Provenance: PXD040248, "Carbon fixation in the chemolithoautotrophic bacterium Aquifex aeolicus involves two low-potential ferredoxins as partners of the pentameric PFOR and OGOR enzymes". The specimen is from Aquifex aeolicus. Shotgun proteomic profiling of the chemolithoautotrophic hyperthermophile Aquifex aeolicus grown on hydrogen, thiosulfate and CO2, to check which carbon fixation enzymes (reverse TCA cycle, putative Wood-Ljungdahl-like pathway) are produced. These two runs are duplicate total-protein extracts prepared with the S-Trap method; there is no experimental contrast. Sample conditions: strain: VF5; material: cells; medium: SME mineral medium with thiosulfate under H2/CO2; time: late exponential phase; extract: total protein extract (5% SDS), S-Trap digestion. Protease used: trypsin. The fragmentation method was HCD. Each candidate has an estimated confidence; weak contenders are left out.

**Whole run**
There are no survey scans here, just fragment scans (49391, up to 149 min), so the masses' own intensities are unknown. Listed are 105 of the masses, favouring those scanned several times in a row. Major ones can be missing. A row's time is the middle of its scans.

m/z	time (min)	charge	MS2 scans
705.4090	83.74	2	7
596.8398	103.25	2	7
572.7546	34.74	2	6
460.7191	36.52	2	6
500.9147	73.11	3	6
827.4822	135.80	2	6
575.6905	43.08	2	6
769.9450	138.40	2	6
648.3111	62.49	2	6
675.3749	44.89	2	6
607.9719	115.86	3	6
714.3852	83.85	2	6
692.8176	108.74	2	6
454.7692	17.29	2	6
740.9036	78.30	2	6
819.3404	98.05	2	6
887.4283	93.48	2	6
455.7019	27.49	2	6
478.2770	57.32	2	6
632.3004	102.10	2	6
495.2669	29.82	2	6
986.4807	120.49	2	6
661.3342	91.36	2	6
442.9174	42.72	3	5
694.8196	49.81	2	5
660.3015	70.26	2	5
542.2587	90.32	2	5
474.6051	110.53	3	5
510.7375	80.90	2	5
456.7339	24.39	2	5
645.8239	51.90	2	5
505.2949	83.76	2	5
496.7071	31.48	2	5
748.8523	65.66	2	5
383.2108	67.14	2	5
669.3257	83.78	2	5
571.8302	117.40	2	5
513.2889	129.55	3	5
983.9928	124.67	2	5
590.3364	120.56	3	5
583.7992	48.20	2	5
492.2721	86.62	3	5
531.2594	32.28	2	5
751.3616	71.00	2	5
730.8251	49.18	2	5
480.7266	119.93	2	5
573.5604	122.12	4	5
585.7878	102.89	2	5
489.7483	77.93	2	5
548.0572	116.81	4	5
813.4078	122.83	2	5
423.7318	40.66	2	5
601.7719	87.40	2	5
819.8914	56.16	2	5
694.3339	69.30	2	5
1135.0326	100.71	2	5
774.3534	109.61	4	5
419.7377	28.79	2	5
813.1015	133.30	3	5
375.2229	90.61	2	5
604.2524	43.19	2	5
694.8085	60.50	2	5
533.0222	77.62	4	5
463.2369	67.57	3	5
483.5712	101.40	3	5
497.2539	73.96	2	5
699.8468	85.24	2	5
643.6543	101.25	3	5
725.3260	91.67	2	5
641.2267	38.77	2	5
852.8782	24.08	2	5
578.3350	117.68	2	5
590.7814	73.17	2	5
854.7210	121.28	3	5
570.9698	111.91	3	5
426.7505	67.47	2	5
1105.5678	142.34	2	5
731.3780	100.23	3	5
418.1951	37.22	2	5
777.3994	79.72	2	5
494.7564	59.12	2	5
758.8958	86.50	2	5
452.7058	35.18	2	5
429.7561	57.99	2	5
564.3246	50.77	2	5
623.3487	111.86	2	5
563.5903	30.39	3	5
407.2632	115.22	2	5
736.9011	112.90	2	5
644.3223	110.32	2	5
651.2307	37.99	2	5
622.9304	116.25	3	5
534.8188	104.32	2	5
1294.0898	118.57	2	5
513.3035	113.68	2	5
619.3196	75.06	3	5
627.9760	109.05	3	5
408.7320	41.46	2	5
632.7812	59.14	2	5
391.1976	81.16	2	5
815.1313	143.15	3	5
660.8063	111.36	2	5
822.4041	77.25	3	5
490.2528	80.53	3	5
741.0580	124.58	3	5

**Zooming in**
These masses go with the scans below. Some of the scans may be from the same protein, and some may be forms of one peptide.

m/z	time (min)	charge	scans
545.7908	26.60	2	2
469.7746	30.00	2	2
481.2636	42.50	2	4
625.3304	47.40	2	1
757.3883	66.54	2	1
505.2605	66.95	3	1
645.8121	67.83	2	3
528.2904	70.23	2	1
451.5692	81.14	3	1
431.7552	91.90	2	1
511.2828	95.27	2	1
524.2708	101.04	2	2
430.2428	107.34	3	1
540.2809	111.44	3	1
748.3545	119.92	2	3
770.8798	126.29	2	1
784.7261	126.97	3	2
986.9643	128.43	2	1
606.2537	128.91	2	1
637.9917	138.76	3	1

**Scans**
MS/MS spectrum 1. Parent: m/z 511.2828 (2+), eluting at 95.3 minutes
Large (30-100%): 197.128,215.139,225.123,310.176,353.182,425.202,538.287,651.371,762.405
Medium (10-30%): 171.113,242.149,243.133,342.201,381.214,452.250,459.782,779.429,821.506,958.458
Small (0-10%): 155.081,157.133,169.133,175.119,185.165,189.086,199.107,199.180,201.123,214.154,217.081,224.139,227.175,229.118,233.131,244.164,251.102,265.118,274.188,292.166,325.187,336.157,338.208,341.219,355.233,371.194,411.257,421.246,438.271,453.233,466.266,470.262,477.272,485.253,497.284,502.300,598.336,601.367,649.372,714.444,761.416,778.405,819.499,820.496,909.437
Leading candidate: ELQLIDYK
Probability: 0.99
Alternatives: -
From: (R)-citramalate synthase (cimA, O66682)
Marked peaks: 310.18 [y2]; 215.14 [a2]; 353.18 [b3-H2O]; 425.20 [y3]; 651.37 [y5]; 538.29 [y4]; 762.41 [y6-NH3]; 225.12 [b2-H2O]; 779.43 [y6]; 242.15 [internal LQ]; 243.13 [b2]; 342.20 [internal LID]; 381.21 [y6-H2O(2+)]; 761.42 [y6-H2O]; 229.12 [internal ID]; 371.19 [b3]; 292.17 [y2-H2O]; 199.18 [internal LI-CO]; 201.12 [internal ID-CO]; 214.15 [internal LQ-CO]; 466.27 [b4-H2O]; 470.26 [internal QLID]; 355.23 [internal LQL]; 227.18 [internal LI]

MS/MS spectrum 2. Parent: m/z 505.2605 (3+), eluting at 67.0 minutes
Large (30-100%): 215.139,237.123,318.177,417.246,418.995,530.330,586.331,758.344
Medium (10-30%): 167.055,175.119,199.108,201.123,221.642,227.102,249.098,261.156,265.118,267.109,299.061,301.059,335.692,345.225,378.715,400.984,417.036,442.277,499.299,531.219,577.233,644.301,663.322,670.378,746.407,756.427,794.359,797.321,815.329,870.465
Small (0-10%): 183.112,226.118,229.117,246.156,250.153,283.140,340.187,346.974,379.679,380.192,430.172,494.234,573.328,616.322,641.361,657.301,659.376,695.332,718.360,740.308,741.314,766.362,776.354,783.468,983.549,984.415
Leading candidate: TYEHINPELVGNK
Probability: 0.99
Alternatives: -
From: (R)-citramalate synthase (cimA, O66682)
Marked peaks: 237.12 [a2]; 758.34 [b6]; 530.33 [y5]; 318.18 [y3]; 417.25 [y4]; 756.43 [y7]; 378.72 [y7(2+)]; 531.22 [b4]; 644.30 [b5]; 870.47 [y8]; 265.12 [b2]; 261.16 [y2]; 659.38 [y6]; 494.23 [internal EHIN]; 379.68 [b6(2+)]; 641.36 [y6-H2O]; 741.31 [b6-NH3]; 430.17 [internal YEH]; 380.19 [internal EHI]; 983.55 [y9]; 340.19 [internal PEL]; 616.32 [y11-H2O(2+)]
Likely co-fragmented peptide: EDVHNYGLSGPVAR (3+, m/z 505.25): 175.12 [y1]; 246.16 [y2]; 345.23 [y3]; 442.28 [y4]; 499.30 [y5]; 586.33 [y6]; 815.33 [b7]

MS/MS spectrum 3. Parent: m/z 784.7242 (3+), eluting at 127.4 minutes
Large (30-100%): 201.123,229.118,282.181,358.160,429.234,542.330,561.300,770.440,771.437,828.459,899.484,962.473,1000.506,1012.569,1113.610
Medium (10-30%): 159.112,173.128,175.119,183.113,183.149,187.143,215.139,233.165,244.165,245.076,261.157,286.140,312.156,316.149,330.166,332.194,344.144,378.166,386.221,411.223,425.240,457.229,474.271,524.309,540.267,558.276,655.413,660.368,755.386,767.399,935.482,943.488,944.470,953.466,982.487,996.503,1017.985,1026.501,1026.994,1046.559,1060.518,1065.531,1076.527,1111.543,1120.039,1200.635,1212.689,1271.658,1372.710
Leading candidate: LSVEGVEEHTASLGN(deam)GPISALDR
Probability: 0.99
Alternatives: -
From: (R)-citramalate synthase (cimA, O66682)
Marked peaks: 358.16 [internal VEE]; 828.46 [y8]; 1000.51 [y10]; 229.12 [internal VE]; 201.12 [b2]; 561.30 [y5]; 282.18 [b3-H2O]; 962.47 [y19(2+)]; 771.44 [y7]; 429.23 [b4]; 173.13 [a2]; 175.12 [y1]; 943.49 [y9]; 1026.99 [y20(2+)]; 183.11 [b2-H2O]; 386.22 [y7(2+)]; 1017.99 [y20-H2O(2+)]; 1076.53 [y21(2+)]; 1120.04 [y22(2+)]; 411.22 [b4-H2O]; 1372.71 [y14]; 1271.66 [y13]; 953.47 [y19-H2O(2+)]; 474.27 [y4]; 982.49 [y10-H2O]; 755.39 [y15(2+)]; 316.15 [internal SVE]; 286.14 [internal VEG]; 1111.54 [y22-NH3(2+)]

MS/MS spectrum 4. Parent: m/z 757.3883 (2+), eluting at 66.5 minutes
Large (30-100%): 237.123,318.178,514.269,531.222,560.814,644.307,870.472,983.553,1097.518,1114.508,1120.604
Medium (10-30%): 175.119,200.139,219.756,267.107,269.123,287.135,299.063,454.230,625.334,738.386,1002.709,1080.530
Same neutral mass as scan 2, at another charge and at about the same time. Recurring here: scan 2's b4, b5, y3, y8 and y9.
Leading candidate: TYEHINPELVGNK
Probability: 0.99
Alternatives: -
From: (R)-citramalate synthase (cimA, O66682)
Marked peaks: 983.55 [y9]; 531.22 [b4]; 644.31 [b5]; 870.47 [y8]; 560.81 [y10(2+)]; 237.12 [a2]; 1120.60 [y10]; 318.18 [y3]; 1097.52 [b9]; 625.33 [y11(2+)]; 454.23 [internal INPE]

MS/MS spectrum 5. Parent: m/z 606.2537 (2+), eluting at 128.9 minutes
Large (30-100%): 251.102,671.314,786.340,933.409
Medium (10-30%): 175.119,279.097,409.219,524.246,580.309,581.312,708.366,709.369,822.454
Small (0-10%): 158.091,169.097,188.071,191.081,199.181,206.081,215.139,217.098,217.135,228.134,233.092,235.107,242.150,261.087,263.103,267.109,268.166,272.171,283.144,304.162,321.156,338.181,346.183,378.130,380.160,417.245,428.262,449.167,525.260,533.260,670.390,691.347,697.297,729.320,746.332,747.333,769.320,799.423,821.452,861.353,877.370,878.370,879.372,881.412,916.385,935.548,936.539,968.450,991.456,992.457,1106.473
Leading candidate: DYFDFDAYR
Probability: 0.99
Alternatives: -
From: (R)-citramalate synthase (cimA, O66682)
Marked peaks: 251.10 [a2]; 933.41 [y7]; 786.34 [y6]; 671.31 [y5]; 409.22 [y3]; 279.10 [b2]; 175.12 [y1]; 524.25 [y4]; 263.10 [internal FD]; 235.11 [internal AY]; 321.16 [y2-NH3]; 338.18 [y2]; 378.13 [internal DFD]; 158.09 [y1-NH3]; 916.39 [y7-NH3]; 449.17 [internal DFDA]; 769.32 [y6-NH3]; 261.09 [b2-H2O]

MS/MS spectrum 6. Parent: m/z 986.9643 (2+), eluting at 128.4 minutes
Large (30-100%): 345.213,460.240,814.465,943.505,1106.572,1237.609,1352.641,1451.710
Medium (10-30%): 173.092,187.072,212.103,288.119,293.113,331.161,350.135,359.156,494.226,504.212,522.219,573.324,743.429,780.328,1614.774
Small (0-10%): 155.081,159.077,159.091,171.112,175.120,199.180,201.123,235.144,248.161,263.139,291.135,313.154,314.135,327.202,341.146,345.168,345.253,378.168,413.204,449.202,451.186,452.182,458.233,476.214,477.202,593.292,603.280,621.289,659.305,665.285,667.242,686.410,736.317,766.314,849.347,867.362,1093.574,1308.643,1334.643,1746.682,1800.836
Leading candidate: not identified

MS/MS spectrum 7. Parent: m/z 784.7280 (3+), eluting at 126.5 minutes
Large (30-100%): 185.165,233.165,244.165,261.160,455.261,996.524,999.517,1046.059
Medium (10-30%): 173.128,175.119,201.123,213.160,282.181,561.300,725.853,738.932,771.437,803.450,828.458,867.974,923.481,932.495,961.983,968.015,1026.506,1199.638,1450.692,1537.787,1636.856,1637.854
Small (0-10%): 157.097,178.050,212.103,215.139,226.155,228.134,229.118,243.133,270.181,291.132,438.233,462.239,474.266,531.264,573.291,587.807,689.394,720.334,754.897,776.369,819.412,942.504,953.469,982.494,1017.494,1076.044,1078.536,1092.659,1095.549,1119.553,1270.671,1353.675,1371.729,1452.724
Leading candidate: LSVEGVEEHTASLGNGPISALDR at M+1
Probability: 0.90
Alternatives: -
From: (R)-citramalate synthase (cimA, O66682)
Marked peaks: 999.52 [y10]; 561.30 [y5]; 201.12 [b2]; 771.44 [y7]; 828.46 [y8]; 282.18 [b3-H2O]; 961.98 [y19(2+)]; 175.12 [y1]; 1026.51 [y20(2+)]; 173.13 [a2]; 1199.64 [y12]; 953.47 [y19-NH3(2+)]; 942.50 [y9]; 1119.55 [y22(2+)]; 1076.04 [y21(2+)]; 1270.67 [y13]; 982.49 [y10-NH3]; 1017.49 [y20-H2O(2+)]; 1371.73 [y14]; 474.27 [y4]; 819.41 [y16(2+)]; 754.90 [y15(2+)]

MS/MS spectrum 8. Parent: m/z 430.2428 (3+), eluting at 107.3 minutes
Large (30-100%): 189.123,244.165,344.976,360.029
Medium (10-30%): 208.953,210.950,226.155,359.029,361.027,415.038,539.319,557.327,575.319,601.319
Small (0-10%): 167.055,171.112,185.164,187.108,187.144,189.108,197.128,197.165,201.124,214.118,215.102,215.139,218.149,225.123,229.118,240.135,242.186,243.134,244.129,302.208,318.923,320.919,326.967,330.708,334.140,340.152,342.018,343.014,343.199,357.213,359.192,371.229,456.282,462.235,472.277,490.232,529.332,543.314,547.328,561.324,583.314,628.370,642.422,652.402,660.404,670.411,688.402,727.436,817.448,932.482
Leading candidate: LKEFGIEIDPK
Probability: 0.99
Alternatives: -
From: (R)-citramalate synthase (cimA, O66682)
Marked peaks: 244.17 [y2]; 601.32 [y5]; 226.16 [y2-H2O]; 575.32 [b5]; 688.40 [b6]; 472.28 [y4]; 242.19 [b2]; 547.33 [a5]; 334.14 [internal EFG]; 462.24 [internal KEFG]; 817.45 [b7]; 359.19 [y3]; 583.31 [y5-H2O]; 371.23 [b3]; 660.40 [a6]

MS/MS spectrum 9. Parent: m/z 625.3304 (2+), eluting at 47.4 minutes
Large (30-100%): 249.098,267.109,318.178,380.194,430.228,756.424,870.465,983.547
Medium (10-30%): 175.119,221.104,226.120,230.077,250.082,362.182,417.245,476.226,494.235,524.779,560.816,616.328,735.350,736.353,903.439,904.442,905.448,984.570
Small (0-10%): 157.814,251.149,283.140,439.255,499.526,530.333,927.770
Compared with scan 2, this peptide measures about 264.11 Da lighter. Recurring here: scan 2's y3, y4, y5, y7, y8 and y9. Moved by the same mass: scan 2's b4 to 267.11 (b2 here), b5 to 380.19 (b3 here), b6 to 494.24 (b4 here).
Leading candidate: EHINPELVGNK
Probability: 0.99
Alternatives: -
From: (R)-citramalate synthase (cimA, O66682)
Marked peaks: 267.11 [b2]; 249.10 [b2-H2O]; 756.42 [y7]; 870.47 [y8]; 983.55 [y9]; 380.19 [b3]; 318.18 [y3]; 476.23 [b4-H2O]; 417.25 [y4]; 616.33 [precursor-H2O(2+)]; 560.82 [y10(2+)]; 362.18 [b3-H2O]; 494.24 [b4]; 530.33 [y5]; 439.26 [internal PELV]; 251.15 [internal HI]

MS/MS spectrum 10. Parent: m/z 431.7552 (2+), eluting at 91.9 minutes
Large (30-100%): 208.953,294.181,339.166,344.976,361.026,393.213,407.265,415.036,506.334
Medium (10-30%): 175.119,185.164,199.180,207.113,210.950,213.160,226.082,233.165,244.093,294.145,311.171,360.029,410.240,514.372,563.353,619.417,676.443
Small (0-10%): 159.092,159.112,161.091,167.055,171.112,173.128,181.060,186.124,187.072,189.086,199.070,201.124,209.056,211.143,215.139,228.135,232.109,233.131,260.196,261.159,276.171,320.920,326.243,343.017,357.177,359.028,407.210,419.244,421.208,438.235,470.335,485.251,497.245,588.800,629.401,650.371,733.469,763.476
Leading candidate: ENLVLFK
Probability: 0.99
Alternatives: -
From: DUF86 domain-containing protein (aq_1668, O67584)
Marked peaks: 407.27 [y3]; 294.18 [y2]; 339.17 [b3-H2O]; 506.33 [y4]; 226.08 [b2-H2O]; 619.42 [y5]; 244.09 [b2]; 276.17 [y2-H2O]; 438.24 [b4-H2O]; 357.18 [b3]; 326.24 [internal LVL]

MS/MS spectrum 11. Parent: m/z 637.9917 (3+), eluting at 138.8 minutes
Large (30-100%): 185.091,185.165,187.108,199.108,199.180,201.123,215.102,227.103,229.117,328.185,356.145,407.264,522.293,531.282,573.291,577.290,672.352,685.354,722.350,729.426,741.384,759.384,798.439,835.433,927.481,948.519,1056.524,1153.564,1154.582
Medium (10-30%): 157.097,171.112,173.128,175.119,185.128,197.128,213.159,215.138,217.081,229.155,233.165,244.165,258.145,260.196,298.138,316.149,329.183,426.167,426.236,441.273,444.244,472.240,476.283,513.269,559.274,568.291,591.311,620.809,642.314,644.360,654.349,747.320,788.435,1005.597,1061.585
Leading candidate: DLKDTVSPEELYDFLK
Probability: 0.99
Alternatives: -
From: DUF86 domain-containing protein (aq_1668, O67584)
Marked peaks: 577.29 [y9(2+)]; 927.48 [y7]; 685.35 [y5]; 798.44 [y6]; 227.10 [internal PE]; 201.12 [a2]; 1056.52 [y8]; 672.35 [b6]; 759.38 [b7]; 356.15 [internal PEE]; 522.29 [y4]; 741.38 [b7-H2O]; 407.26 [y3]; 229.12 [b2]; 199.11 [internal PE-CO]; 1153.56 [y9]; 187.11 [internal VS]; 185.09 [internal SP]; 573.29 [b5]; 444.24 [a4]; 260.20 [y2]; 472.24 [b4]; 426.17 [internal YDF]; 568.29 [y9-H2O(2+)]; 316.15 [internal DTV]; 644.36 [a6]; 654.35 [b6-H2O]; 747.32 [internal PEELYD]; 157.10 [internal SP-CO]; 217.08 [internal DT]; 298.14 [internal DTV-H2O]; 620.81 [y10(2+)]
Likely co-fragmented peptide: DVLLLMDSITR (2+, m/z 638.35): 175.12 [y1]; 215.10 [b2]; 328.19 [b3]; 441.27 [b4]; 476.28 [y4]; 591.31 [y5]; 722.35 [y6]; 835.43 [y7]; 948.52 [y8]

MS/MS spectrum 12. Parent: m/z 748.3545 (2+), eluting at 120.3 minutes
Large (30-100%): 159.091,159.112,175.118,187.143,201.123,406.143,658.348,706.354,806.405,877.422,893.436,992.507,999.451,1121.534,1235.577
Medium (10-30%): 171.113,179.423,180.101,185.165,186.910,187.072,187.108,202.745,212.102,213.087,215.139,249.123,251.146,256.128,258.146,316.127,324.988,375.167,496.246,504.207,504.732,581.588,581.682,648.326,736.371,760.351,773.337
Leading candidate: STWEVSPEELYR
Probability: 0.80
Alternatives: -
From: DUF86 domain-containing protein (aq_1668, O67584), if the peptide is right
Marked peaks: 893.44 [y7]; 992.51 [y8]; 806.41 [y6]; 159.09 [imm(W)]; 175.12 [y1]; 1121.53 [y9]; 504.21 [b4]; 375.17 [b3]

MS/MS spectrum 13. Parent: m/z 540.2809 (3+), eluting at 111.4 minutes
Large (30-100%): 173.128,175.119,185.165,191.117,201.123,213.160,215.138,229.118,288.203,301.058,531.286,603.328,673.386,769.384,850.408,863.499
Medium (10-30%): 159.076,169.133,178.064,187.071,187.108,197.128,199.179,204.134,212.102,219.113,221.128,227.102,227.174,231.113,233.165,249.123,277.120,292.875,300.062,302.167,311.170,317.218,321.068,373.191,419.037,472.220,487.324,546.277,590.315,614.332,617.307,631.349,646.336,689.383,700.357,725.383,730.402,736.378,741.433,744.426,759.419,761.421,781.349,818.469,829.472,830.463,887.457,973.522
Leading candidate: VIC(cam)C(cam)LGATAGEGILGK
Probability: 0.99
Alternatives: -
From: Type-4 uracil-DNA glycosylase (dplF, O67598)
Marked peaks: 185.17 [a2]; 213.16 [b2]; 673.39 [y7]; 744.43 [y8]; 204.13 [y2]; 487.32 [y5]; 317.22 [y3]; 373.19 [b3]; 187.11 [y2-NH3]

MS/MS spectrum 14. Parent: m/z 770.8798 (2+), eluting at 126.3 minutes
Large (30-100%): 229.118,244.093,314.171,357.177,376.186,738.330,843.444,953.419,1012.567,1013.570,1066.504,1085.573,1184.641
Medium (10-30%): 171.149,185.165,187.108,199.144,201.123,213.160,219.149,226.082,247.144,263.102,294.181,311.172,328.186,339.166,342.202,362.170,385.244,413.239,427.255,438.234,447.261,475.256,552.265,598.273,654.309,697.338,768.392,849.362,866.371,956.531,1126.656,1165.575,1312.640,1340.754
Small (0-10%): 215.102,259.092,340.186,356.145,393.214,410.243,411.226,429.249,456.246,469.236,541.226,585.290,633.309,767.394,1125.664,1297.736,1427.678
Leading candidate: IDFVLSQGEEEFK
Probability: 0.99
Alternatives: -
From: DUF86 domain-containing protein (aq_1668, O67584)
Marked peaks: 1066.50 [y9]; 953.42 [y8]; 376.19 [b3]; 229.12 [b2]; 738.33 [y6]; 362.17 [internal DFV]; 1165.58 [y10]; 475.26 [b4]; 201.12 [a2]; 294.18 [y2]; 849.36 [y7-NH3]; 447.26 [a4]; 552.27 [y4]; 1312.64 [y11]; 1427.68 [y12]
Likely co-fragmented peptide: ENLVEIPIEEEVK (2+, m/z 770.91): 244.09 [b2]; 357.18 [b3]; 456.25 [b4]; 585.29 [b5]; 633.31 [y5]; 843.44 [y7]; 956.53 [y8]; 1085.57 [y9]; 1184.64 [y10]

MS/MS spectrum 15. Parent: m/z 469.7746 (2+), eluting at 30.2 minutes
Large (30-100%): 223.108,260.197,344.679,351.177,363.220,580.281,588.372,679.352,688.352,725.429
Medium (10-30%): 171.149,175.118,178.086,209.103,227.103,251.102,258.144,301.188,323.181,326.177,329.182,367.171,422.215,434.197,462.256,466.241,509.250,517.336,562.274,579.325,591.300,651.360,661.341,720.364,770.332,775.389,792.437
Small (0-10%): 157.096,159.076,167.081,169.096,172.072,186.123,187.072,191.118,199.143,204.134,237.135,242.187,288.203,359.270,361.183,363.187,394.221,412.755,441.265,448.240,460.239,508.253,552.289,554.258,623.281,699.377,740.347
Leading candidate: GGVHASAVLK
Probability: 0.99
Alternatives: -
From: (R)-citramalate synthase (cimA, O66682)
Marked peaks: 363.22 [y7(2+)]; 679.35 [b8]; 588.37 [y6]; 580.28 [b7]; 260.20 [y2]; 725.43 [y7]; 351.18 [b4]; 562.27 [b7-H2O]; 792.44 [b9]; 517.34 [y5]; 422.22 [b5]; 323.18 [a4]; 651.36 [a8]; 509.25 [b6]; 367.17 [internal HASA]; 258.14 [internal SAV]; 209.10 [internal HA]; 661.34 [b8-H2O]; 329.18 [internal ASAV]; 552.29 [a7]; 394.22 [a5]; 159.08 [internal AS]; 242.19 [y2-H2O]; 441.27 [y9(2+)]; 412.76 [y8(2+)]; 186.12 [a3]; 359.27 [y3]; 237.14 [internal VH]; 157.10 [internal GV]

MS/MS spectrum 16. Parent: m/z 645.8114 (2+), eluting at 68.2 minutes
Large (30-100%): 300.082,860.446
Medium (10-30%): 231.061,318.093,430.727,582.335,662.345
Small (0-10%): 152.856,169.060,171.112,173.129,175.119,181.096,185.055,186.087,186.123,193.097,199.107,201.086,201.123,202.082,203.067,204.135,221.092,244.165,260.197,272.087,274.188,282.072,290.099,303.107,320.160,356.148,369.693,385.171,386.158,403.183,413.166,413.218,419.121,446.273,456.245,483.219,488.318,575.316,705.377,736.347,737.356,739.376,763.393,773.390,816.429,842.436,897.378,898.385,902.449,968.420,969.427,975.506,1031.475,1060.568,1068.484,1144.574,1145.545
Leading candidate: DDSLPTSEATVR
Probability: 0.99
Alternatives: -
From: (R)-citramalate synthase (cimA, O66682)
Marked peaks: 860.45 [y8]; 300.08 [b3-H2O]; 318.09 [b3]; 430.73 [y8(2+)]; 231.06 [b2]; 662.35 [y6]; 763.39 [y7]; 175.12 [y1]; 842.44 [y8-H2O]; 413.17 [b4-H2O]; 171.11 [internal PT-CO]; 290.10 [a3]; 446.27 [y4]; 173.13 [internal SL-CO]; 199.11 [internal PT]; 898.39 [b9-H2O]; 1060.57 [y10]; 575.32 [y5]; 203.07 [a2]; 274.19 [y2]; 181.10 [internal PT-H2O]; 201.09 [internal EA]; 201.12 [internal SL]

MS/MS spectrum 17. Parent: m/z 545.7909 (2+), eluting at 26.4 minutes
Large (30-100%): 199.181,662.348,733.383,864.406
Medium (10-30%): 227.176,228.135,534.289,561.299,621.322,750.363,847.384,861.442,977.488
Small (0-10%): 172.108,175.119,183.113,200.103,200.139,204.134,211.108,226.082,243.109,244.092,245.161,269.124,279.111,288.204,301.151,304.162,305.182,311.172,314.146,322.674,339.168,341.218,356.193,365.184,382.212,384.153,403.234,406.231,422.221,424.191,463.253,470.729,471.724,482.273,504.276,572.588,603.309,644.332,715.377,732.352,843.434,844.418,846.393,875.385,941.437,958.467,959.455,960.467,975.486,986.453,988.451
Leading candidate: IINESAGTSAK
Probability: 0.99
Alternatives: -
From: (R)-citramalate synthase (cimA, O66682)
Marked peaks: 864.41 [y9]; 199.18 [a2]; 621.32 [y7]; 227.18 [b2]; 750.36 [y8]; 977.49 [y10]; 534.29 [y6]; 847.38 [y9-NH3]; 463.25 [y5]; 846.39 [y9-H2O]; 244.09 [internal NE]; 226.08 [internal NE-H2O]; 305.18 [y3]; 200.14 [y2-H2O]; 341.22 [b3]; 732.35 [y8-H2O]; 406.23 [y4]; 960.47 [y10-NH3]; 424.19 [y9-NH3(2+)]; 603.31 [y7-H2O]
Likely co-fragmented peptide: INQATGTVER (2+, m/z 544.79): 175.12 [y1]; 228.14 [b2]; 304.16 [y2]; 356.19 [b3]; 403.23 [y3]; 504.28 [y4]; 561.30 [y5]; 662.35 [y6]; 733.38 [y7]; 861.44 [y8]; 975.49 [y9]

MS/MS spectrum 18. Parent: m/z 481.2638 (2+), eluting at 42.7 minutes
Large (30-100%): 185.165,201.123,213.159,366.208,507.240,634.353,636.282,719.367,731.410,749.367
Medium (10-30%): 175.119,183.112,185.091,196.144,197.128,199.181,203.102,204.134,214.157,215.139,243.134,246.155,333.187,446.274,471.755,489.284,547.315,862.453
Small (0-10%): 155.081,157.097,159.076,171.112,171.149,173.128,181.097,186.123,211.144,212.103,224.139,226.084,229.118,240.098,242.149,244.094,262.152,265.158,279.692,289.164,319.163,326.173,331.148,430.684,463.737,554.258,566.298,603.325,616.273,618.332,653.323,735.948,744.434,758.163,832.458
Leading candidate: VLIESTDGK
Probability: 0.99
Alternatives: -
From: (R)-citramalate synthase (cimA, O66682)
Marked peaks: 749.37 [y7]; 185.17 [a2]; 636.28 [y6]; 213.16 [b2]; 507.24 [y5]; 204.13 [y2]; 862.45 [y8]; 319.16 [y3]; 186.12 [y2-H2O]

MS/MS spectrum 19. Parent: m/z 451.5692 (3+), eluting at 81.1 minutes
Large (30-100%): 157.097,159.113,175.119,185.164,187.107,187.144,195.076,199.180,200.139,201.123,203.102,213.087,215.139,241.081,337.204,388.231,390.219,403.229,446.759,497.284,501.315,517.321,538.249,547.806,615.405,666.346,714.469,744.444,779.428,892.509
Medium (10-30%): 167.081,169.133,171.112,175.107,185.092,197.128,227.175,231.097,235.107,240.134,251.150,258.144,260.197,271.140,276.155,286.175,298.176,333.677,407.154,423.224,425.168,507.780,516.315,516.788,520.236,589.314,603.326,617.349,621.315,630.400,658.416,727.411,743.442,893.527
Leading candidate: EETTIIKDFEK
Probability: 0.99
Alternatives: -
From: Type-4 uracil-DNA glycosylase (dplF, O67598)
Marked peaks: 666.35 [y5]; 779.43 [y6]; 538.25 [y4]; 497.28 [y8(2+)]; 446.76 [y7(2+)]; 241.08 [b2-H2O]; 892.51 [y7]; 547.81 [y9(2+)]; 390.22 [y6(2+)]; 423.22 [y3]; 520.24 [y4-H2O]; 258.14 [y2-H2O]; 333.68 [y5(2+)]; 276.16 [y2]; 603.33 [y10-H2O(2+)]; 231.10 [a2]

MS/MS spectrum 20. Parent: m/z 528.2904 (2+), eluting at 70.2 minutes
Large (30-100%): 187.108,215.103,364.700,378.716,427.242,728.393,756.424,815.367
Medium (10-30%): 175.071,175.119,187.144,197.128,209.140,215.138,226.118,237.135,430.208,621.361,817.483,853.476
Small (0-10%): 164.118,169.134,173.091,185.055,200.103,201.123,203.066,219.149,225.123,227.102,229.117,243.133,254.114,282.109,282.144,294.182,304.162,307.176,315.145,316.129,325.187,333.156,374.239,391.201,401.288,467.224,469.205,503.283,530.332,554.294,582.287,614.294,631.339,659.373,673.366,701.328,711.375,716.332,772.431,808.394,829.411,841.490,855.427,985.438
Leading candidate: DVIPQENLK
Probability: 0.99
Alternatives: -
From: (R)-citramalate synthase (cimA, O66682)
Marked peaks: 728.39 [y6]; 187.11 [a2]; 215.10 [b2]; 364.70 [y6(2+)]; 631.34 [y5]; 582.29 [internal PQENL]; 469.21 [internal PQEN]; 503.28 [y4]; 374.24 [y3]

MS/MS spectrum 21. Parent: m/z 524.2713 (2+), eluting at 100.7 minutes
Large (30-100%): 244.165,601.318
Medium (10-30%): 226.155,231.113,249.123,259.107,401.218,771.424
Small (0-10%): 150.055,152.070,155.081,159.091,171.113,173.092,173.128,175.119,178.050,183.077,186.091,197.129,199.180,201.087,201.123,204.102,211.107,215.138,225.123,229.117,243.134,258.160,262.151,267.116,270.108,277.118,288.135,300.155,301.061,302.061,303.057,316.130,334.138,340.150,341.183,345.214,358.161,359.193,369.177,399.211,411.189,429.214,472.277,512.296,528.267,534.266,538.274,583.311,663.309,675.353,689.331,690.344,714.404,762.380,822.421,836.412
Relative to scan 8, the neutral mass is about 241.18 Da lighter. Recurring here: that scan's y2, y3, y4 and y5. Shifted by that mass: that scan's b5 to 334.14 (b3 here).
Leading candidate: EFGIEIDPK
Probability: 0.99
Alternatives: -
From: (R)-citramalate synthase (cimA, O66682)
Marked peaks: 244.17 [y2]; 601.32 [y5]; 249.12 [a2]; 771.42 [y7]; 259.11 [b2-H2O]; 226.16 [y2-H2O]; 472.28 [y4]; 340.15 [internal EID-H2O]; 201.12 [internal ID-CO]; 171.11 [internal GI]; 341.18 [y3-H2O]; 359.19 [y3]; 215.14 [internal IE-CO]; 583.31 [y5-H2O]; 300.16 [internal GIE]; 714.40 [y6]; 429.21 [b4-H2O]; 243.13 [internal IE]; 277.12 [b2]; 334.14 [b3]; 316.13 [b3-H2O]; 229.12 [internal ID]; 225.12 [internal IE-H2O]; 358.16 [internal EID]

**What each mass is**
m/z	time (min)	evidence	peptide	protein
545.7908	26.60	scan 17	IINESAGTSAK	cimA
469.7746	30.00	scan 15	GGVHASAVLK	cimA
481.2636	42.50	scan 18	VLIESTDGK	cimA
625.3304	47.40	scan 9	EHINPELVGNK	cimA
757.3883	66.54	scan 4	TYEHINPELVGNK	cimA
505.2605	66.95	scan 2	TYEHINPELVGNK	cimA
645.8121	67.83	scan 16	DDSLPTSEATVR	cimA
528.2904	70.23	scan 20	DVIPQENLK	cimA
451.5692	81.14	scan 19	EETTIIKDFEK	dplF
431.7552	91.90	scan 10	ENLVLFK	DUF86 domain-containing protein (O67584)
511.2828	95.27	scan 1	ELQLIDYK	cimA
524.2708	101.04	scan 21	EFGIEIDPK	cimA
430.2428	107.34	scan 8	LKEFGIEIDPK	cimA
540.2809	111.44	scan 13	VIC(cam)C(cam)LGATAGEGILGK	dplF
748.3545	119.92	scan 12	STWEVSPEELYR (uncertain)	DUF86 domain-containing protein (O67584), if the peptide is right
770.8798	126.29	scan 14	IDFVLSQGEEEFK	DUF86 domain-containing protein (O67584)
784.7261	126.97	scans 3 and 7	LSVEGVEEHTASLGN(deam)GPISALDR	cimA
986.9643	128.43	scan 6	unlabelled	-
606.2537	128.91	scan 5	DYFDFDAYR	cimA
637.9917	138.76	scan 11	DLKDTVSPEELYDFLK	DUF86 domain-containing protein (O67584)

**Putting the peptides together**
- Scans 1, 2, 3, 4, 5, 7, 8, 9, 15, 16, 17, 18, 20 and 21: 12 peptides of (R)-citramalate synthase (cimA, O66682). These scans cover residues 260-268, 301-310, 314-326, 344-354, 395-403, 411-445, 460-467, 470-480 and 483-491 of its 528 residues.
- Scans 10, 11 and 14: 3 peptides of DUF86 domain-containing protein (aq_1668, O67584). These scans cover residues 104-126 and 165-177 of its 293 residues. Scan 12 may belong here too.
- Scans 13 and 19: 2 peptides of Type-4 uracil-DNA glycosylase (dplF, O67598). These scans cover residues 125-140 and 177-187 of its 195 residues.